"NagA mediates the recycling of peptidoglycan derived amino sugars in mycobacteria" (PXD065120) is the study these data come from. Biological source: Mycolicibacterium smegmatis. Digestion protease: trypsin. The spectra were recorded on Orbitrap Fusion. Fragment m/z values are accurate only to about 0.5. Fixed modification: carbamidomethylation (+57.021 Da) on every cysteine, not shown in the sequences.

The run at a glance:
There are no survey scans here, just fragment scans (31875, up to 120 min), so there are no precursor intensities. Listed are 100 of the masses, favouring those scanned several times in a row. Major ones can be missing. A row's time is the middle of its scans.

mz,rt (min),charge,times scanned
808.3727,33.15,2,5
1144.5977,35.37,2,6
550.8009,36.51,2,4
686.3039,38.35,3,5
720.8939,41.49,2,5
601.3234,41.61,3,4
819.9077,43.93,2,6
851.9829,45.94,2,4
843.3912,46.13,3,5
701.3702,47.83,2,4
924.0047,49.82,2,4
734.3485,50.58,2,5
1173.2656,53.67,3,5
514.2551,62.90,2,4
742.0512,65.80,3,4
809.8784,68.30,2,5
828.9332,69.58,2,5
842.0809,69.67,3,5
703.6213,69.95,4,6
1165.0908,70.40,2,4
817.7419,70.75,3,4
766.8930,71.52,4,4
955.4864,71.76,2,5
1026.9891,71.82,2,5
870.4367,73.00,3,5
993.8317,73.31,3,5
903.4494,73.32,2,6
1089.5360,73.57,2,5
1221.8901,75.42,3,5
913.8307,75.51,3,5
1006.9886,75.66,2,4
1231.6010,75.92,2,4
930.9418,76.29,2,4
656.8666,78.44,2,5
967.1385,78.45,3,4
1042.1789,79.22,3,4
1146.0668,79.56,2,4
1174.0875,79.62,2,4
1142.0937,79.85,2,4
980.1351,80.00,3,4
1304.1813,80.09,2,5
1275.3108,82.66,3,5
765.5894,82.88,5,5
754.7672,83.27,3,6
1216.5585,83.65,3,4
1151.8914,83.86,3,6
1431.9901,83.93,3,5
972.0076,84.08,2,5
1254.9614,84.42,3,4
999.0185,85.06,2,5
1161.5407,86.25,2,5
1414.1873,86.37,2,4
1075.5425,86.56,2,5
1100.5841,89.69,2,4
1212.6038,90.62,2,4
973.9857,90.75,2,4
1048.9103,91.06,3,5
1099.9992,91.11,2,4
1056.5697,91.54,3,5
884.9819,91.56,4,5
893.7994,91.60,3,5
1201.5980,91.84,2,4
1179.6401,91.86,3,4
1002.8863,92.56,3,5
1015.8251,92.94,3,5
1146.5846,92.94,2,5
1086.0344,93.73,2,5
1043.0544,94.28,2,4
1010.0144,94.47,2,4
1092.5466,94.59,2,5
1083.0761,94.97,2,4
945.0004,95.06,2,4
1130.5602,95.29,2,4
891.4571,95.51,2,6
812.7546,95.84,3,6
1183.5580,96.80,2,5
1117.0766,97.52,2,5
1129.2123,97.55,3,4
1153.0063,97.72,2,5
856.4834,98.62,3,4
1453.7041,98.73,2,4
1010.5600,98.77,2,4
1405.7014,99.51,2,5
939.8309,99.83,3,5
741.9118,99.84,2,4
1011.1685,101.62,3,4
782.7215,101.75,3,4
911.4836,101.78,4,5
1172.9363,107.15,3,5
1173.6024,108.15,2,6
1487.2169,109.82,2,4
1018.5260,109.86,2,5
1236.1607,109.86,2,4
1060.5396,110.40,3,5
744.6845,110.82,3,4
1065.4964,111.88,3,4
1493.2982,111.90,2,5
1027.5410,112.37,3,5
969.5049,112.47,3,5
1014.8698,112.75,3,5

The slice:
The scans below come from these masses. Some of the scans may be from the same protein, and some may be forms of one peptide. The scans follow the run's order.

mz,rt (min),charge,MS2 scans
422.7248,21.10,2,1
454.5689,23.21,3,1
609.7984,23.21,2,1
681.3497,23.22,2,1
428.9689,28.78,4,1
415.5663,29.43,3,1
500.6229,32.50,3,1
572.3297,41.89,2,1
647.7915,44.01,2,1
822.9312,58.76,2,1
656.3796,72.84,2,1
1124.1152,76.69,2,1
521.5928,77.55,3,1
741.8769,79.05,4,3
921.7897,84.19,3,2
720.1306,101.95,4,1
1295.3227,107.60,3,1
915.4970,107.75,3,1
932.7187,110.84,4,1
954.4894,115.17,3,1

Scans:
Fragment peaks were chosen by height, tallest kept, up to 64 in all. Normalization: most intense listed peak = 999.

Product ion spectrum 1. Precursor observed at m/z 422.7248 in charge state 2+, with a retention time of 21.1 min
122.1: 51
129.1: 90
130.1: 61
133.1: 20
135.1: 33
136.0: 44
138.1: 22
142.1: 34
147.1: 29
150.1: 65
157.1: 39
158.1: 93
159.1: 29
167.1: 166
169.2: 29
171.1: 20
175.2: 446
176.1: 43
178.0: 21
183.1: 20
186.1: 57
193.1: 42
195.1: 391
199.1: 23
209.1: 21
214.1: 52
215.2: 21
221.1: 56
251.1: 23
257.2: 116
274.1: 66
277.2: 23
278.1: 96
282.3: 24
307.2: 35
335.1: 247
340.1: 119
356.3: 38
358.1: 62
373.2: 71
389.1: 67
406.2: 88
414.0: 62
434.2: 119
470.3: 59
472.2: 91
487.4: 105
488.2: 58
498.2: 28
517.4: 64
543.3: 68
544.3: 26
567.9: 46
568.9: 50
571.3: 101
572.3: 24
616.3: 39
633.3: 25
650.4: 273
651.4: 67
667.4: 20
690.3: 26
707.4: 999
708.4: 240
Explained peaks: [(175.2, "y1 +R"), (274.1, "y2 +V"), (373.2, "y3 +V"), (487.4, "y4 +N"), (650.4, "y5 +Y"), (707.4, "y6 +G"), (195.1, "b2 +HG"), (358.1, "b3 +Y"), (472.2, "b4 +N"), (571.3, "b5 +V"), (158.1, "y1-NH3"), (257.2, "y2-NH3"), (356.3, "y3-NH3"), (470.3, "y4-NH3"), (633.3, "y5-NH3"), (340.1, "b3-H2O"), (167.1, "a2"), (543.3, "a5"), (136.0, "imm. Y"), (572.3, "b5 isotope"), (651.4, "y5 isotope"), (708.4, "y6 isotope")]
Putative peptide: HGYNVVR [99%]
Protein: Uroporphyrin-III C-methyltransferase/uroporphyrinogen-III synthase (MSMEI_0929, I7G4G9)

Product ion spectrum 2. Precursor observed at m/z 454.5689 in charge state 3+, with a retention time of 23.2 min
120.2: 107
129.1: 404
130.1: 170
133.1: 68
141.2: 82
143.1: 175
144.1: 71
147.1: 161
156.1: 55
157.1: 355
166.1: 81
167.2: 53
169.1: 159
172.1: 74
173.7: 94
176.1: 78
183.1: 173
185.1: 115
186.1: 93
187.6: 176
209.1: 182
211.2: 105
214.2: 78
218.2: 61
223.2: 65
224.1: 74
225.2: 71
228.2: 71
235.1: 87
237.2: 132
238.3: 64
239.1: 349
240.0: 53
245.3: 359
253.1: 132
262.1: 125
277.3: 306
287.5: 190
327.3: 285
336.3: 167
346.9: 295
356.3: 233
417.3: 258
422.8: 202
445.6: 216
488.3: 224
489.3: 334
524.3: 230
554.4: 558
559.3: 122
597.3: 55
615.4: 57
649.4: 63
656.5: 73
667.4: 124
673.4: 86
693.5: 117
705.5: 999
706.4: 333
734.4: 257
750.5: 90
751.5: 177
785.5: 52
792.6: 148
Explained peaks: [(417.3, "y3 +IER"), (488.3, "y4 +A"), (559.3, "y5 +A"), (673.4, "y6 +N"), (237.2, "b2 +HV"), (187.6, "b3^2+ +H"), (489.3, "b4 +D"), (245.3, "b4^2+"), (157.1, "y1-H2O"), (336.3, "b6-H2O^2+"), (209.1, "a2 or y3^2+")]
Putative peptide: HVHDLSNAAIER [99%]
Protein: HTH-type transcriptional repressor LfrR (lfrR, A0R5K4)

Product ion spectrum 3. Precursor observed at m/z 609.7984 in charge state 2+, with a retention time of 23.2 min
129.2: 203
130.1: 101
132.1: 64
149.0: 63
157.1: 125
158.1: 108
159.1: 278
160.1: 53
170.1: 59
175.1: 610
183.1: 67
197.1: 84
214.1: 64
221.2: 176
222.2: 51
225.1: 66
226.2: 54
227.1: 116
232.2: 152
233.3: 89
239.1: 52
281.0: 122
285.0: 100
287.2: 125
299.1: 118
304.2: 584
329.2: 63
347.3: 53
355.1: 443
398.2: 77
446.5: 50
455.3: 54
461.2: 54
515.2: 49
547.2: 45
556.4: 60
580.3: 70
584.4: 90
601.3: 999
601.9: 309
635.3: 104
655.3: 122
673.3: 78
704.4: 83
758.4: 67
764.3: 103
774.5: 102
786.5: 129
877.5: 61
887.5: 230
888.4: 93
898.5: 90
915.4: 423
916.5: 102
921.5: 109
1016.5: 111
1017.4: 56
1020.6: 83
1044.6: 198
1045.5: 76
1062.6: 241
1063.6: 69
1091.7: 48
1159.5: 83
Explained peaks: [(175.1, "y1 +R"), (304.2, "y2 +E"), (635.3, "y5 +AME"), (764.3, "y6 +Q[+0.9840]"), (877.5, "y7 +I"), (1062.6, "y9 +GQ"), (214.1, "b2 +RG"), (455.3, "b4 +QI"), (584.4, "b5 +Q[+0.9840]"), (655.3, "b6 +A"), (786.5, "b7 +M"), (915.4, "b8 +E"), (1044.6, "b9 +E"), (157.1, "y1-H2O"), (287.2, "y2-NH3"), (547.2, "y4-NH3"), (197.1, "b2-NH3"), (898.5, "b8-NH3"), (129.2, "a1"), (556.4, "a5"), (758.4, "a7"), (887.5, "a8"), (601.3, "p-H2O^2+"), (916.5, "b8 isotope"), (1063.6, "y9 isotope")]
Putative peptide: RGQIQ[+0.9840]AMEER [99%]
Protein: Elongation factor G (fusA, A4ZHU4)

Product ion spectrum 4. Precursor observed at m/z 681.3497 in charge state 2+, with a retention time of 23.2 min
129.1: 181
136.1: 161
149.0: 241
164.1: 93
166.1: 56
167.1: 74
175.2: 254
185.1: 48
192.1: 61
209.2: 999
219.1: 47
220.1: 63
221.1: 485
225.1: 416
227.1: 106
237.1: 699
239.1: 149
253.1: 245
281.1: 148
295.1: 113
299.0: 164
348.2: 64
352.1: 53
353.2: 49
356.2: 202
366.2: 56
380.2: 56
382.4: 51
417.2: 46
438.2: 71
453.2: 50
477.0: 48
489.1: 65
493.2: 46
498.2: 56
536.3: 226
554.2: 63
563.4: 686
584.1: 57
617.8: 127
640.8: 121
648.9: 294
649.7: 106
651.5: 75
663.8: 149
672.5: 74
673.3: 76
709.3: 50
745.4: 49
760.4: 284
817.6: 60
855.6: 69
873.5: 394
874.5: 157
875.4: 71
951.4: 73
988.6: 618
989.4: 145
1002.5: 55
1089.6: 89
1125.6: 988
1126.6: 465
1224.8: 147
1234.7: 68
Same neutral mass as scan 2, at another charge and at about the same time. Recurring here: scan 2's b2, b4, y3 and y6.
Explained peaks: [(175.2, "y1 +R"), (417.2, "y3 +IE"), (673.3, "y6 +NAA"), (760.4, "y7 +S"), (873.5, "y8 +L"), (988.6, "y9 +D"), (1125.6, "y10 +H"), (563.4, "y10^2+"), (1224.8, "y11 +V"), (237.1, "b2 +HV"), (489.1, "b4 +HD"), (874.5, "b8"), (855.6, "y8-H2O"), (219.1, "b2-H2O"), (220.1, "b2-NH3"), (356.2, "b3-H2O"), (209.2, "a2"), (672.5, "p-H2O^2+"), (875.4, "b8 isotope"), (989.4, "y9 isotope"), (1126.6, "y10 isotope")]
Putative peptide: HVHDLSNAAIER [99%]
Protein: HTH-type transcriptional repressor LfrR (lfrR, A0R5K4)

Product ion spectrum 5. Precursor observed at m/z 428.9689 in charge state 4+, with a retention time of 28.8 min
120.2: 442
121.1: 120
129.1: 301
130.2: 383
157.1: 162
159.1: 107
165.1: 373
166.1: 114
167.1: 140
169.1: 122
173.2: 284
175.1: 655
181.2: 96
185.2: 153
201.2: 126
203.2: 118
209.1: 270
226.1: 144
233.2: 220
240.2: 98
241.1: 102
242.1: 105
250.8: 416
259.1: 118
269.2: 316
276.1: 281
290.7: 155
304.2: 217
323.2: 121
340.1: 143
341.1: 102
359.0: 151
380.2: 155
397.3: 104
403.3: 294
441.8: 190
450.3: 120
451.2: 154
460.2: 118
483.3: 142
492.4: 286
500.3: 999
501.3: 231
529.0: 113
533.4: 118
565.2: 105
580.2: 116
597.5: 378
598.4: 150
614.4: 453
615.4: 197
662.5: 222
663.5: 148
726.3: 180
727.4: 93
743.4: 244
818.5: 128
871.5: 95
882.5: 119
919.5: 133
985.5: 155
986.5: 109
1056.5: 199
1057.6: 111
Explained peaks: [(175.1, "y1 +R"), (304.2, "y2 +E"), (403.3, "y3 +V"), (500.3, "y4 +P"), (250.8, "y4^2+"), (614.4, "y5 +N"), (743.4, "y6 +E"), (871.5, "y7 +K"), (985.5, "y8 +N"), (1056.5, "y9 +A"), (529.0, "y9^2+"), (597.5, "y10^2+ +H"), (157.1, "y1-H2O"), (483.3, "y4-NH3"), (726.3, "y6-NH3"), (233.2, "a2"), (120.2, "imm. F"), (501.3, "y4 isotope"), (615.4, "y5 isotope"), (727.4, "y6-NH3 isotope"), (986.5, "y8 isotope"), (1057.6, "y9 isotope")]
Putative peptide: LFQMHANKENPVER [99%]
Protein: Elongation factor G (fusA, A4ZHU4)

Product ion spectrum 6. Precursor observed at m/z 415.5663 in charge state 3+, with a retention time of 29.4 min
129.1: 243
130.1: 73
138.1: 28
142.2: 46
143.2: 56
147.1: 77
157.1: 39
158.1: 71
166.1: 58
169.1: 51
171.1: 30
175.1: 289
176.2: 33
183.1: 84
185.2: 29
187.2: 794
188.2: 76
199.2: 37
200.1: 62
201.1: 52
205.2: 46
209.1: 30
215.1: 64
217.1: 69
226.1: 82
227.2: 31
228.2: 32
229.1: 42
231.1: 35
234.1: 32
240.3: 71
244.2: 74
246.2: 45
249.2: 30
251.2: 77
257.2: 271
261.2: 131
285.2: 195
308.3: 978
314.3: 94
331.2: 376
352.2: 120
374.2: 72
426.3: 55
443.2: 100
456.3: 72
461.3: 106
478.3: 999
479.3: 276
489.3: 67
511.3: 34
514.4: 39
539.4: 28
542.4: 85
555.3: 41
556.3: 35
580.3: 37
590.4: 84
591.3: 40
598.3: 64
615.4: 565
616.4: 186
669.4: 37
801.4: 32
Explained peaks: [(147.1, "y1 +K"), (261.2, "y2 +N"), (374.2, "y3 +L"), (489.3, "y4 +D"), (590.4, "y5 +T"), (352.2, "y6^2+ +L"), (200.1, "b2 +AQ"), (443.2, "b4 +KD"), (542.4, "b5 +V"), (129.1, "y1-H2O"), (244.2, "y2-NH3"), (183.1, "b2-NH3"), (591.3, "y5 isotope")]
Putative peptide: AQKDVLTDLNK [99%]
Protein: Elongation factor G (fusA, A4ZHU4)

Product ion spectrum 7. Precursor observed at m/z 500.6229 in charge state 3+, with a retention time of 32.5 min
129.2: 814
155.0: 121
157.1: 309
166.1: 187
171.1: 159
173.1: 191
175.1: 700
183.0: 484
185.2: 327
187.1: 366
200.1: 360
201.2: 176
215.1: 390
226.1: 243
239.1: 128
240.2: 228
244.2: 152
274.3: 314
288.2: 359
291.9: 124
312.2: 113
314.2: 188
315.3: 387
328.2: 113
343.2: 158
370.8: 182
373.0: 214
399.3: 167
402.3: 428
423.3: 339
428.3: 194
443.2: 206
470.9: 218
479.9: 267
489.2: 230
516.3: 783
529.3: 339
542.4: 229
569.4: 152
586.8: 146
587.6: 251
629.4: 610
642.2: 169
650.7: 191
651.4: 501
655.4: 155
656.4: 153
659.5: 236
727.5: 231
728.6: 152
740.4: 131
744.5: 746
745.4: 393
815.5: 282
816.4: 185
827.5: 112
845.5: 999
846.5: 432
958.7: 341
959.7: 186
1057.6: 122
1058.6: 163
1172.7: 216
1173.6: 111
Compared with scan 6, the neutral mass is about 255.17 Da heavier. Shared peaks include scan 6's b2, b4 and b5. Moved by the same mass: that scan's y1 to 402.3 (y3 here), y2 to 516.3 (y4 here), y3 to 629.4 (y5 here), y4 to 744.5 (y6 here), y5 to 845.5 (y7 here).
Explained peaks: [(175.1, "y1 +R"), (274.3, "y2 +V"), (402.3, "y3 +K"), (516.3, "y4 +N"), (629.4, "y5 +L"), (315.3, "y5^2+"), (744.5, "y6 +D"), (373.0, "y6^2+"), (845.5, "y7 +T"), (423.3, "y7^2+"), (958.7, "y8 +L"), (479.9, "y8^2+"), (1057.6, "y9 +V"), (529.3, "y9^2+"), (1172.7, "y10 +D"), (586.8, "y10^2+"), (200.1, "b2 +AQ"), (443.2, "b4 +KD"), (542.4, "b5 +V"), (655.4, "b6 +L"), (157.1, "y1-H2O"), (827.5, "y7-H2O"), (328.2, "b3 or b6^2+"), (745.4, "y6 isotope"), (846.5, "y7 isotope"), (959.7, "y8 isotope"), (1173.6, "y10 isotope")]
Putative peptide: AQKDVLTDLNKVR [99%]
Protein: Elongation factor G (fusA, A4ZHU4)

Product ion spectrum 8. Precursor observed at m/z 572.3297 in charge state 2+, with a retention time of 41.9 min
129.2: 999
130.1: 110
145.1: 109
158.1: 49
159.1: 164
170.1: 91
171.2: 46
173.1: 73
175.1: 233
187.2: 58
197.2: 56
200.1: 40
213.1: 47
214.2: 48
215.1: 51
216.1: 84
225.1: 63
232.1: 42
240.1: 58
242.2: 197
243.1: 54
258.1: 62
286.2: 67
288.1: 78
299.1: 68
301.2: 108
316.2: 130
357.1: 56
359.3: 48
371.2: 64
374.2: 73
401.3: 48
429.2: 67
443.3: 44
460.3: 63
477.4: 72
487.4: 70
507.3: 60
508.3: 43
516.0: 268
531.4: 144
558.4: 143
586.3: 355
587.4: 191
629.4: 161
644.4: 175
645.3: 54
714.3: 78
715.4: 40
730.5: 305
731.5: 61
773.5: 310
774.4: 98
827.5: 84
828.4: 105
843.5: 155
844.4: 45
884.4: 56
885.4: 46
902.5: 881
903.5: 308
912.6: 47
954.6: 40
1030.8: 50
Explained peaks: [(175.1, "y1 +R"), (374.2, "y4 +GAA"), (558.4, "y6 +AL"), (629.4, "y7 +A"), (730.5, "y8 +T"), (843.5, "y9 +L"), (173.1, "b2 +TA"), (301.2, "b3 +Q"), (586.3, "b6 +LTA"), (827.5, "b9 +ALG"), (158.1, "y1-NH3"), (299.1, "y3-H2O"), (954.6, "y10-NH3"), (145.1, "a2"), (731.5, "y8 isotope"), (844.4, "y9 isotope")]
Putative peptide: TAQLTAALGAAR [99%]
Protein: Pyridoxal phosphate homeostasis protein (MSMEG_4220, A0R009)

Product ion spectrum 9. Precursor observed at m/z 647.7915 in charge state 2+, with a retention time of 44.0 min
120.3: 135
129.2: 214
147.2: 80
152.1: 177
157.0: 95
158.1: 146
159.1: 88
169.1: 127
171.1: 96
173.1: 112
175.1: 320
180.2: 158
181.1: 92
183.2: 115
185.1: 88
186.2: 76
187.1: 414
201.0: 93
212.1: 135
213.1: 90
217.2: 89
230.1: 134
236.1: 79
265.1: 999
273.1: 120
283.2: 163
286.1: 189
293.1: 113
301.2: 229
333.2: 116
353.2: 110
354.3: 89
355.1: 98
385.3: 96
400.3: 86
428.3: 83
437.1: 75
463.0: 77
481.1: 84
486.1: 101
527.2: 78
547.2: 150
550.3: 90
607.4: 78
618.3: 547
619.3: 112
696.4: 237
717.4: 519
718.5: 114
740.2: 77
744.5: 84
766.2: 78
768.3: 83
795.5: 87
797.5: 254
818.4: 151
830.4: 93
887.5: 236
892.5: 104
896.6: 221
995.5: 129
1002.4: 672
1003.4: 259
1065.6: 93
Explained peaks: none made
Putative peptide: none found

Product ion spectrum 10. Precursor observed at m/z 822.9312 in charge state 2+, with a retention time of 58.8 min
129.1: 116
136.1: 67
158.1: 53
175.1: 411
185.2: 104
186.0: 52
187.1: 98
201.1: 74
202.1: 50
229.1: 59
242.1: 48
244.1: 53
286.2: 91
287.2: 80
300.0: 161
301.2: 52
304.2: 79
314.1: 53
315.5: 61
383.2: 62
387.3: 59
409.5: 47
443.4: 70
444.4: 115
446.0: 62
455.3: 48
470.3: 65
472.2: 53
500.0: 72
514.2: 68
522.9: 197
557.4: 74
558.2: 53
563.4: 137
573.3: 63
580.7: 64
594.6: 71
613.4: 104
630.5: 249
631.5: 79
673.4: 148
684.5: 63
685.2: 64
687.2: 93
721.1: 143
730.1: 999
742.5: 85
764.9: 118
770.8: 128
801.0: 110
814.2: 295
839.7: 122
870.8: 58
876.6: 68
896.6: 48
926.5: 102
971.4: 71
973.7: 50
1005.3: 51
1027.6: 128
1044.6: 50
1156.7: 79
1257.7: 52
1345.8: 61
Explained peaks: [(175.1, "y1 +R"), (304.2, "y2 +E"), (630.5, "y5 +GLR"), (522.9, "y9^2+"), (1345.8, "y12 +ATE"), (673.4, "y12^2+"), (730.1, "y13^2+ +I"), (187.1, "b2 +AD"), (300.0, "b3 +I"), (472.2, "b5 +AT"), (158.1, "y1-NH3"), (286.2, "y2-H2O"), (443.4, "y3-NH3"), (613.4, "y5-NH3"), (742.5, "y6-NH3"), (926.5, "y8-NH3"), (1027.6, "y9-NH3"), (1156.7, "y10-NH3"), (1257.7, "y11-NH3"), (721.1, "y13-H2O^2+"), (684.5, "b7-H2O"), (444.4, "a5"), (814.2, "p-H2O^2+"), (631.5, "y5 isotope")]
Putative peptide: ADIATETLAEGLRER [99%]
Protein: Uroporphyrin-III C-methyltransferase/uroporphyrinogen-III synthase (MSMEI_0929, I7G4G9)

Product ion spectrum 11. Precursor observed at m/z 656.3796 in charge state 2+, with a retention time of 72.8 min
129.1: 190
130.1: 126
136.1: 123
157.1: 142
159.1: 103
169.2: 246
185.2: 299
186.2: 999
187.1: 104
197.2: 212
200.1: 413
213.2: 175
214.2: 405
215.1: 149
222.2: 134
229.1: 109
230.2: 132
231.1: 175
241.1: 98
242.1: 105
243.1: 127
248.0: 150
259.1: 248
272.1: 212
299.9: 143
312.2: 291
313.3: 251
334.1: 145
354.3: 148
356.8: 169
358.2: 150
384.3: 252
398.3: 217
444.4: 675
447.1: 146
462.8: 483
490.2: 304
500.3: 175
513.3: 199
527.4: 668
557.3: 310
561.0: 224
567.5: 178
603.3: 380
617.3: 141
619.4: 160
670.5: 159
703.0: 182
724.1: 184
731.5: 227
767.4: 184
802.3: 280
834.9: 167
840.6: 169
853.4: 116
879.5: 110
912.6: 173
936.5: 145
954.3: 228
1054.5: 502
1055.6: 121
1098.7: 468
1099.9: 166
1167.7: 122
Explained peaks: [(444.4, "y4"), (557.3, "y5 +L"), (670.5, "y6 +L"), (912.6, "y8 +IE"), (1098.7, "y10 +GE"), (214.2, "b2 +NV"), (513.3, "b5 +GEI"), (129.1, "y1-H2O"), (197.2, "b2-NH3"), (186.2, "a2"), (243.1, "a3"), (1099.9, "y10 isotope")]
Putative peptide: NVGEIELLPVTK [99%]
Protein: Pyridoxal phosphate homeostasis protein (MSMEG_4220, A0R009)

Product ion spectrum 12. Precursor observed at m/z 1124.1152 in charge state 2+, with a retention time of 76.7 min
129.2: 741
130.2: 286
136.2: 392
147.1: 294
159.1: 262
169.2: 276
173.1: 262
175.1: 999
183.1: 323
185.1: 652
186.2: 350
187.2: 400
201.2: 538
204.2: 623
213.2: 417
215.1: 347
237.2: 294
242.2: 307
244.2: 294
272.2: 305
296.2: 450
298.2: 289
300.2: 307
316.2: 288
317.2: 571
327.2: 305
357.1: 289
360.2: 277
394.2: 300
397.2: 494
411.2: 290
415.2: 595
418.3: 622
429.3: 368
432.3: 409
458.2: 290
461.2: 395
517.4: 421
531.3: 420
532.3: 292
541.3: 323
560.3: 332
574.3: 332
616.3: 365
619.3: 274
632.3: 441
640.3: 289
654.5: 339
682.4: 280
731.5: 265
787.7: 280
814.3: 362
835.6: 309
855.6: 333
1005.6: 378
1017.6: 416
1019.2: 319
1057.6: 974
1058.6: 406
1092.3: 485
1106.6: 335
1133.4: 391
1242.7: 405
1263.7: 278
Explained peaks: [(147.1, "y1 +K"), (204.2, "y2 +G"), (317.2, "y3 +L"), (418.3, "y4 +T"), (517.4, "y5 +V"), (632.3, "y6 +D"), (731.5, "y7 +V"), (1057.6, "y10 +PQT"), (1242.7, "y12 +GK"), (835.6, "y16^2+"), (201.2, "b2 +VT"), (415.2, "b4 +LT"), (1005.6, "b9"), (129.2, "y1-H2O"), (183.1, "b2-H2O"), (296.2, "b3-H2O"), (397.2, "b4-H2O"), (560.3, "b5-H2O"), (173.1, "a2"), (136.2, "imm. Y"), (1058.6, "y10 isotope")]
Putative peptide: VTLTYLDQAGKPQTVDVTLGK [99%]
Protein: Peptidase S1 and S6, chymotrypsin/Hap (MSMEG_5486, A0R3I6)

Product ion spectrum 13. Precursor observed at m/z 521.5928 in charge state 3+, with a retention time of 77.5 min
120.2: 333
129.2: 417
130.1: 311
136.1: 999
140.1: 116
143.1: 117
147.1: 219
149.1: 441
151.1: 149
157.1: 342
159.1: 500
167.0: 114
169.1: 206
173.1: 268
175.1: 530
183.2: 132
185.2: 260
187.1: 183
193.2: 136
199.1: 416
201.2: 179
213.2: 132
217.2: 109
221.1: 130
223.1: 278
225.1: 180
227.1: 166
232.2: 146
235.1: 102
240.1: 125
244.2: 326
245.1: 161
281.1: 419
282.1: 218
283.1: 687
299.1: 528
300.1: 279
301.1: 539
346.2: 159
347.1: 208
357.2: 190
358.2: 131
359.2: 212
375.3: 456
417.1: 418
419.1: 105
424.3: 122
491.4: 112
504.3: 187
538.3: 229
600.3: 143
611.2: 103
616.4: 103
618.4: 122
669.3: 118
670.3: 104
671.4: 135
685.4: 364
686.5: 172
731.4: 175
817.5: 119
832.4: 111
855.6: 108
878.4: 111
Explained peaks: [(175.1, "y1 +R"), (685.4, "y5"), (832.4, "y6 +F"), (417.1, "y6^2+"), (538.3, "y9^2+ +GAD"), (616.4, "b6"), (731.4, "b7 +D"), (878.4, "b8 +F"), (157.1, "y1-H2O"), (504.3, "y4-H2O"), (375.3, "y3 or b3"), (120.2, "imm. F"), (136.1, "imm. Y"), (686.5, "y5 isotope")]
Putative peptide: MDKLGADFYFTVR [99%]
Protein: Elongation factor G (fusA, A4ZHU4)

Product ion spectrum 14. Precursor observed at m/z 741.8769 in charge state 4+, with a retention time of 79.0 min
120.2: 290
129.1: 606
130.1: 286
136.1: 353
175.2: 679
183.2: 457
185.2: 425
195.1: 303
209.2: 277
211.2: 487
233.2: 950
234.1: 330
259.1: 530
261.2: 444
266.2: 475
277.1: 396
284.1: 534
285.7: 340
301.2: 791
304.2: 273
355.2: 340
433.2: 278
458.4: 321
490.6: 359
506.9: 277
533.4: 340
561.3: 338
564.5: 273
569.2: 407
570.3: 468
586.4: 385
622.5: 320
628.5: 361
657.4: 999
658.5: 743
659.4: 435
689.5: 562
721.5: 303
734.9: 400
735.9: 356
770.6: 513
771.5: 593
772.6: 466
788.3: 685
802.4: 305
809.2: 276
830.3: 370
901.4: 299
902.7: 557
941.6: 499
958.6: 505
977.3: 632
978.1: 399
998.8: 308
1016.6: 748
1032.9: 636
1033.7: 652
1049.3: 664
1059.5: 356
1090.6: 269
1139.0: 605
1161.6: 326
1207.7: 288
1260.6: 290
Explained peaks: [(175.2, "y1 +R"), (304.2, "y2 +E"), (433.2, "y3 +E"), (570.3, "y4 +H"), (657.4, "y5 +S"), (788.3, "y6 +M"), (901.4, "y7 +I"), (1161.6, "y9 +ME"), (1260.6, "y10 +V"), (734.9, "y12^2+ +HA"), (490.6, "y12^3+"), (941.6, "y16^2+"), (977.3, "y17^2+ +A"), (1033.7, "y18^2+ +L"), (1139.0, "y20^2+ +PL"), (802.4, "y21^3+ +K"), (261.2, "b2 +FI"), (561.3, "b4 +YH"), (689.5, "b5 +K"), (506.9, "b8^2+ +PLL"), (628.5, "b11^2+ +AGD"), (902.7, "b16^2+"), (1032.9, "b18^2+ +ME"), (233.2, "a2"), (120.2, "imm. F"), (136.1, "imm. Y")]
Putative peptide: FIYHKPLLAGDQLHAVMEIMSHEER [99%]
Protein: UPF0336 protein MSMEI_1304 (MSMEI_1304, I7FFY1)

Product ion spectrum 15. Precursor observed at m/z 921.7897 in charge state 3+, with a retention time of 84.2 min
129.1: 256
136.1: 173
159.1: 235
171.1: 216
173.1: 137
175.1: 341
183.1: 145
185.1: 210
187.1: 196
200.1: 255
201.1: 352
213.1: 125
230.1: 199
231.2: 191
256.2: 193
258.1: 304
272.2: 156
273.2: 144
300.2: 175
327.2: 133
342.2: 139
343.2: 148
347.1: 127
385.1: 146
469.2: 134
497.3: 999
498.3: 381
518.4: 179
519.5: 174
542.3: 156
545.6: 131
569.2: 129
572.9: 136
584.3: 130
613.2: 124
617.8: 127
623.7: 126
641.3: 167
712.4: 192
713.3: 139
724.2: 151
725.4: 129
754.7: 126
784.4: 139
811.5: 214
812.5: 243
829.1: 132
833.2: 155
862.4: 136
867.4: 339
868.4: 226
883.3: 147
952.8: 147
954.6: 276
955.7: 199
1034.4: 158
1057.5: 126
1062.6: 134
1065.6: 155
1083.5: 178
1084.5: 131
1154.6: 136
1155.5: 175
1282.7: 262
Explained peaks: [(175.1, "y1 +R"), (272.2, "y2 +P"), (497.3, "y4 +PQ"), (867.4, "y8"), (954.6, "y9 +S"), (1083.5, "y10 +E"), (1154.6, "y11 +A"), (1282.7, "y13 +GA"), (542.3, "b7"), (641.3, "b8 +V"), (712.4, "b9 +A"), (811.5, "b10 +V"), (1065.6, "y10-H2O"), (129.1, "a2"), (498.3, "y4 isotope"), (868.4, "y8 isotope"), (955.7, "y9 isotope"), (1084.5, "y10 isotope")]
Putative peptide: VGGADAAVAVVGAAEGSVGAAESPASDPQPR [90%]
Protein: Uroporphyrin-III C-methyltransferase/uroporphyrinogen-III synthase (MSMEI_0929, I7G4G9)

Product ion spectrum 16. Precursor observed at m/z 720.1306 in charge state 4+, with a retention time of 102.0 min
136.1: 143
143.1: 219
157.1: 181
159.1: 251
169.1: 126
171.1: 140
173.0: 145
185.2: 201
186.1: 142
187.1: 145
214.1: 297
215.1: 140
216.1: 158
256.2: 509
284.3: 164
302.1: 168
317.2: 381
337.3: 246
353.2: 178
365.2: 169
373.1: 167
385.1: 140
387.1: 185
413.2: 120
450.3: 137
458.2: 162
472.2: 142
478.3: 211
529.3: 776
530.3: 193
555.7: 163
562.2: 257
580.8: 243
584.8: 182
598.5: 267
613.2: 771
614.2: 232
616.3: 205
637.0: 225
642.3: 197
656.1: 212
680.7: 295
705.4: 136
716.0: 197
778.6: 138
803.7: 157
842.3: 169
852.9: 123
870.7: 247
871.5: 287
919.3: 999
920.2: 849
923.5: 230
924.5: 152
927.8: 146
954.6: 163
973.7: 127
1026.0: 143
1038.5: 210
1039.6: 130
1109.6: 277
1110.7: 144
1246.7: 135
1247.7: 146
Explained peaks: [(317.2, "y3 +AAR"), (529.3, "y5 +PD"), (642.3, "y6 +L"), (1038.5, "y10"), (1109.6, "y11 +A"), (1246.7, "y12 +H"), (680.7, "y13^2+ +L"), (842.3, "y16^2+ +PLI"), (870.7, "y17^2+ +G"), (580.8, "y17^3+"), (919.3, "y18^2+ +P"), (613.2, "y18^3+"), (954.6, "y19^2+ +A"), (637.0, "y19^3+"), (1026.0, "y21^2+ +AA"), (173.0, "b2 +GD"), (387.1, "b4 +VD"), (157.1, "y1-H2O"), (159.1, "imm. W"), (530.3, "y5 isotope"), (1039.6, "y10 isotope"), (1110.7, "y11 isotope")]
Putative peptide: GDVDWAALAAAPGPLILHATASHLPDAAR [99%]
Protein: Uroporphyrin-III C-methyltransferase/uroporphyrinogen-III synthase (MSMEI_0929, I7G4G9)

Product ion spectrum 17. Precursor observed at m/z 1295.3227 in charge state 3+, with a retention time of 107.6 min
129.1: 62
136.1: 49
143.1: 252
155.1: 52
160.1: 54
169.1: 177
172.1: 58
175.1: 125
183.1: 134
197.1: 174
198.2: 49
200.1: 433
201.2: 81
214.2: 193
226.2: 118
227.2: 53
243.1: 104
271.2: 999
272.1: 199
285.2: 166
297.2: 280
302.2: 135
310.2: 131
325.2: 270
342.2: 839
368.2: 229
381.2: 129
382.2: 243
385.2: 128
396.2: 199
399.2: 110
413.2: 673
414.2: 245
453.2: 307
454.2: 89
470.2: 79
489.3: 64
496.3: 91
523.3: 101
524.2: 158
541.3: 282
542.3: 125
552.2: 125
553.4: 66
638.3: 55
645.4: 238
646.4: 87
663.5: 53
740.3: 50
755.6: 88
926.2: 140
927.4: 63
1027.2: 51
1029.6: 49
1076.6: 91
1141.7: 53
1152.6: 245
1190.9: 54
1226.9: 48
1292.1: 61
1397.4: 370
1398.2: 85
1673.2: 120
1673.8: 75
Explained peaks: [(175.1, "y1 +R"), (645.4, "y5"), (1029.6, "y9"), (926.2, "y16^2+"), (1027.2, "y18^2+ +TT"), (1076.6, "y19^2+ +V"), (1190.9, "y21^2+ +VE"), (143.1, "b2 +AA"), (271.2, "b3 +Q"), (342.2, "b4 +A"), (413.2, "b5 +A"), (541.3, "b6 +Q"), (638.3, "b7 +P"), (325.2, "b4-NH3"), (396.2, "b5-NH3"), (523.3, "b6-H2O"), (524.2, "b6-NH3"), (243.1, "a3"), (385.2, "a5"), (136.1, "imm. Y"), (414.2, "b5 isotope"), (542.3, "b6 isotope"), (646.4, "y5 isotope")]
Putative peptide: AAQAAQPVILEPIMAVEVTTPEDYMGEVIGDLNSRR [90%]
Protein: Elongation factor G (fusA, A4ZHU4)

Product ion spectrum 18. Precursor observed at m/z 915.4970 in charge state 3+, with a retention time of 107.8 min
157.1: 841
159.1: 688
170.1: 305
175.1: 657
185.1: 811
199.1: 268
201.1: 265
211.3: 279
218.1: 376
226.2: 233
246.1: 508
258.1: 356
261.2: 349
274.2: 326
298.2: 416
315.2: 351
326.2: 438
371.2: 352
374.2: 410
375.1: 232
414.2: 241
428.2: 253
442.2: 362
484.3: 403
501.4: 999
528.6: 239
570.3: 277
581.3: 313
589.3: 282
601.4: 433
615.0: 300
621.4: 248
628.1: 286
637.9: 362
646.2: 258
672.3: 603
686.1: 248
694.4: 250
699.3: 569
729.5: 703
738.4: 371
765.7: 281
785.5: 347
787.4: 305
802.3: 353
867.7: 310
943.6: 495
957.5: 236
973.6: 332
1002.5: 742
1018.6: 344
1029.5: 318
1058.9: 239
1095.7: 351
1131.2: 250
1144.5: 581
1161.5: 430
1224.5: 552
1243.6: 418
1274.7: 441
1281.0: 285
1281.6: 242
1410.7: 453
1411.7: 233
Explained peaks: [(175.1, "y1 +R"), (601.4, "y7"), (672.3, "y8 +A"), (785.5, "y9 +I"), (957.5, "y11 +GD"), (1410.7, "y16"), (867.7, "y19^2+ +ADH"), (973.6, "y21^2+ +VL"), (1095.7, "y23^2+ +ML"), (1131.2, "y24^2+ +A"), (1224.5, "y26^2+ +DA"), (1281.0, "y27^2+ +L"), (185.1, "b2 +AI"), (298.2, "b3 +L"), (484.3, "b5 +DA"), (802.3, "b16^2+"), (157.1, "a2 or y1-H2O"), (1411.7, "y16 isotope")]
Putative peptide: AILDAAMLVLADHPTAALGDIAAAAGVGR [99%]
Protein: HTH-type transcriptional repressor LfrR (lfrR, A0R5K4)

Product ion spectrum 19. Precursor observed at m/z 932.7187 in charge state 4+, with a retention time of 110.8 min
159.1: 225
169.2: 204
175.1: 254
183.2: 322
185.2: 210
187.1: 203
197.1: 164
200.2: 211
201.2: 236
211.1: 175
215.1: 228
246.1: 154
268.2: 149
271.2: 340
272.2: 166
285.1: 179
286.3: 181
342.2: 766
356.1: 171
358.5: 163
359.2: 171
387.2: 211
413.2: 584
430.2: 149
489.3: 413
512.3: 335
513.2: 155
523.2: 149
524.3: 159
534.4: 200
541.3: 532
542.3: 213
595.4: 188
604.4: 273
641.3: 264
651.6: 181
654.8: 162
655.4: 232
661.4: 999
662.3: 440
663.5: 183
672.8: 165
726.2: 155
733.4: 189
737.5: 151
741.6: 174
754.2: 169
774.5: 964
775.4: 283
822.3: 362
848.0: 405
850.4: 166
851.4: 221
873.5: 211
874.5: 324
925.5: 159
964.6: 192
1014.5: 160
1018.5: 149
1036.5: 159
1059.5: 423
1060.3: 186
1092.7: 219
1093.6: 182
Compared with scan 17, this peptide measures about 156.10 Da lighter. Recurring here: scan 17's b3, b4, b5, b6 and y1. Shifted by that mass, divided by the ion's charge: that scan's y5 to 489.3 (y4 here), y9 to 873.5 (y8 here), y16^2+ to 848.0 (y15^2+ here).
Explained peaks: [(175.1, "y1 +R"), (489.3, "y4 +LNS"), (604.4, "y5 +D"), (661.4, "y6 +G"), (774.5, "y7 +I"), (873.5, "y8 +V"), (1059.5, "y10 +GE"), (848.0, "y15^2+"), (271.2, "b3 +AAQ"), (342.2, "b4 +A"), (413.2, "b5 +A"), (541.3, "b6 +Q"), (737.5, "b8 +PV"), (850.4, "b9 +I"), (1092.7, "b11 +LE"), (359.2, "y3-NH3"), (542.3, "b6 isotope"), (662.3, "y6 isotope"), (775.4, "y7 isotope"), (1093.6, "b11 isotope")]
Putative peptide: AAQAAQPVILEPIMAVEVTTPEDYMGEVIGDLNSR [90%]
Protein: Elongation factor G (fusA, A4ZHU4)

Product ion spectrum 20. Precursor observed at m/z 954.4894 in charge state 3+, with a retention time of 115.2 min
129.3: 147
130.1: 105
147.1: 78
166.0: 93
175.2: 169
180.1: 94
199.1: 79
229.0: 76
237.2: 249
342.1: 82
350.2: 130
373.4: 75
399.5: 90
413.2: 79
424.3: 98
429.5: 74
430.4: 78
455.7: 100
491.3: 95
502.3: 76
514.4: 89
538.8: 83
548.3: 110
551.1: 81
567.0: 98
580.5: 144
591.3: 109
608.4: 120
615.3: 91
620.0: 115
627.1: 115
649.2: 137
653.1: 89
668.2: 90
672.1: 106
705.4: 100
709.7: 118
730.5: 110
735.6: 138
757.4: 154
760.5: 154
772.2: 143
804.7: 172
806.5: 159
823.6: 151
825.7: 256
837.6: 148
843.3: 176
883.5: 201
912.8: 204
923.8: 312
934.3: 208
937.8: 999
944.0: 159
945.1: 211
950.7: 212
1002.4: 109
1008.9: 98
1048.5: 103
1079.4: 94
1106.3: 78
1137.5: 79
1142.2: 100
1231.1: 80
Explained peaks: [(175.2, "y1 +R"), (502.3, "y4 +LVD"), (615.3, "y5 +I"), (730.5, "y6 +D"), (843.3, "y7 +L"), (514.4, "y14^3+"), (757.4, "y21^3+"), (237.2, "b2 +VH"), (350.2, "b3 +L"), (823.6, "b7")]
Putative peptide: VHLDQETGQTVIGGM[+15.9949]GELHLDILVDR [90%]
Protein: Elongation factor G (fusA, A4ZHU4)

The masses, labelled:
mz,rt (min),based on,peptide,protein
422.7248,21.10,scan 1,HGYNVVR,Uroporphyrin-III C-methyltransferase/uroporphyrinogen-III synthase (I7G4G9)
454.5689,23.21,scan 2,HVHDLSNAAIER,lfrR
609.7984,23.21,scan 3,RGQIQ[+0.9840]AMEER,fusA
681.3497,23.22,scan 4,HVHDLSNAAIER,lfrR
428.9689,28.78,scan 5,LFQMHANKENPVER,fusA
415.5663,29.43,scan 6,AQKDVLTDLNK,fusA
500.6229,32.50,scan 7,AQKDVLTDLNKVR,fusA
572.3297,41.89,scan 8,TAQLTAALGAAR,Pyridoxal phosphate homeostasis protein (A0R009)
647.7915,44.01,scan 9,unknown,-
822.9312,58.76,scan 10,ADIATETLAEGLRER,Uroporphyrin-III C-methyltransferase/uroporphyrinogen-III synthase (I7G4G9)
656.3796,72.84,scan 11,NVGEIELLPVTK,Pyridoxal phosphate homeostasis protein (A0R009)
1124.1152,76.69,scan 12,VTLTYLDQAGKPQTVDVTLGK,"Peptidase S1 and S6, chymotrypsin/Hap (A0R3I6)"
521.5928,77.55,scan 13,MDKLGADFYFTVR,fusA
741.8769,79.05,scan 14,FIYHKPLLAGDQLHAVMEIMSHEER,UPF0336 protein MSMEI_1304 (I7FFY1)
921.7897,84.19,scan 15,VGGADAAVAVVGAAEGSVGAAESPASDPQPR,Uroporphyrin-III C-methyltransferase/uroporphyrinogen-III synthase (I7G4G9)
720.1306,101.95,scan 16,GDVDWAALAAAPGPLILHATASHLPDAAR,Uroporphyrin-III C-methyltransferase/uroporphyrinogen-III synthase (I7G4G9)
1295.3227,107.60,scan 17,AAQAAQPVILEPIMAVEVTTPEDYMGEVIGDLNSRR,fusA
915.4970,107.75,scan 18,AILDAAMLVLADHPTAALGDIAAAAGVGR,lfrR
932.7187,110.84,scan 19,AAQAAQPVILEPIMAVEVTTPEDYMGEVIGDLNSR,fusA
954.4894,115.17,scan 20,VHLDQETGQTVIGGM[+15.9949]GELHLDILVDR,fusA

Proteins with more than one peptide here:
- Scans 1, 10, 15 and 16: 4 peptides of Uroporphyrin-III C-methyltransferase/uroporphyrinogen-III synthase (MSMEI_0929, I7G4G9). These scans cover residues 43-73, 202-208, 265-293 and 514-528 of its 643 residues.
- Scans 2, 4 and 18: 2 peptides of HTH-type transcriptional repressor LfrR (lfrR, A0R5K4). These scans cover residues 17-45 and 65-76 of its 189 residues.
- Scans 3, 5, 6, 7, 13, 17, 19 and 20: 8 peptides of Elongation factor G (fusA, A4ZHU4). These scans cover residues 2-14, 140-152, 360-373, 444-469 and 600-644 of its 701 residues.
- Scans 8 and 11: 2 peptides of Pyridoxal phosphate homeostasis protein (MSMEG_4220, A0R009). These scans cover residues 23-34 and 47-58 of its 291 residues.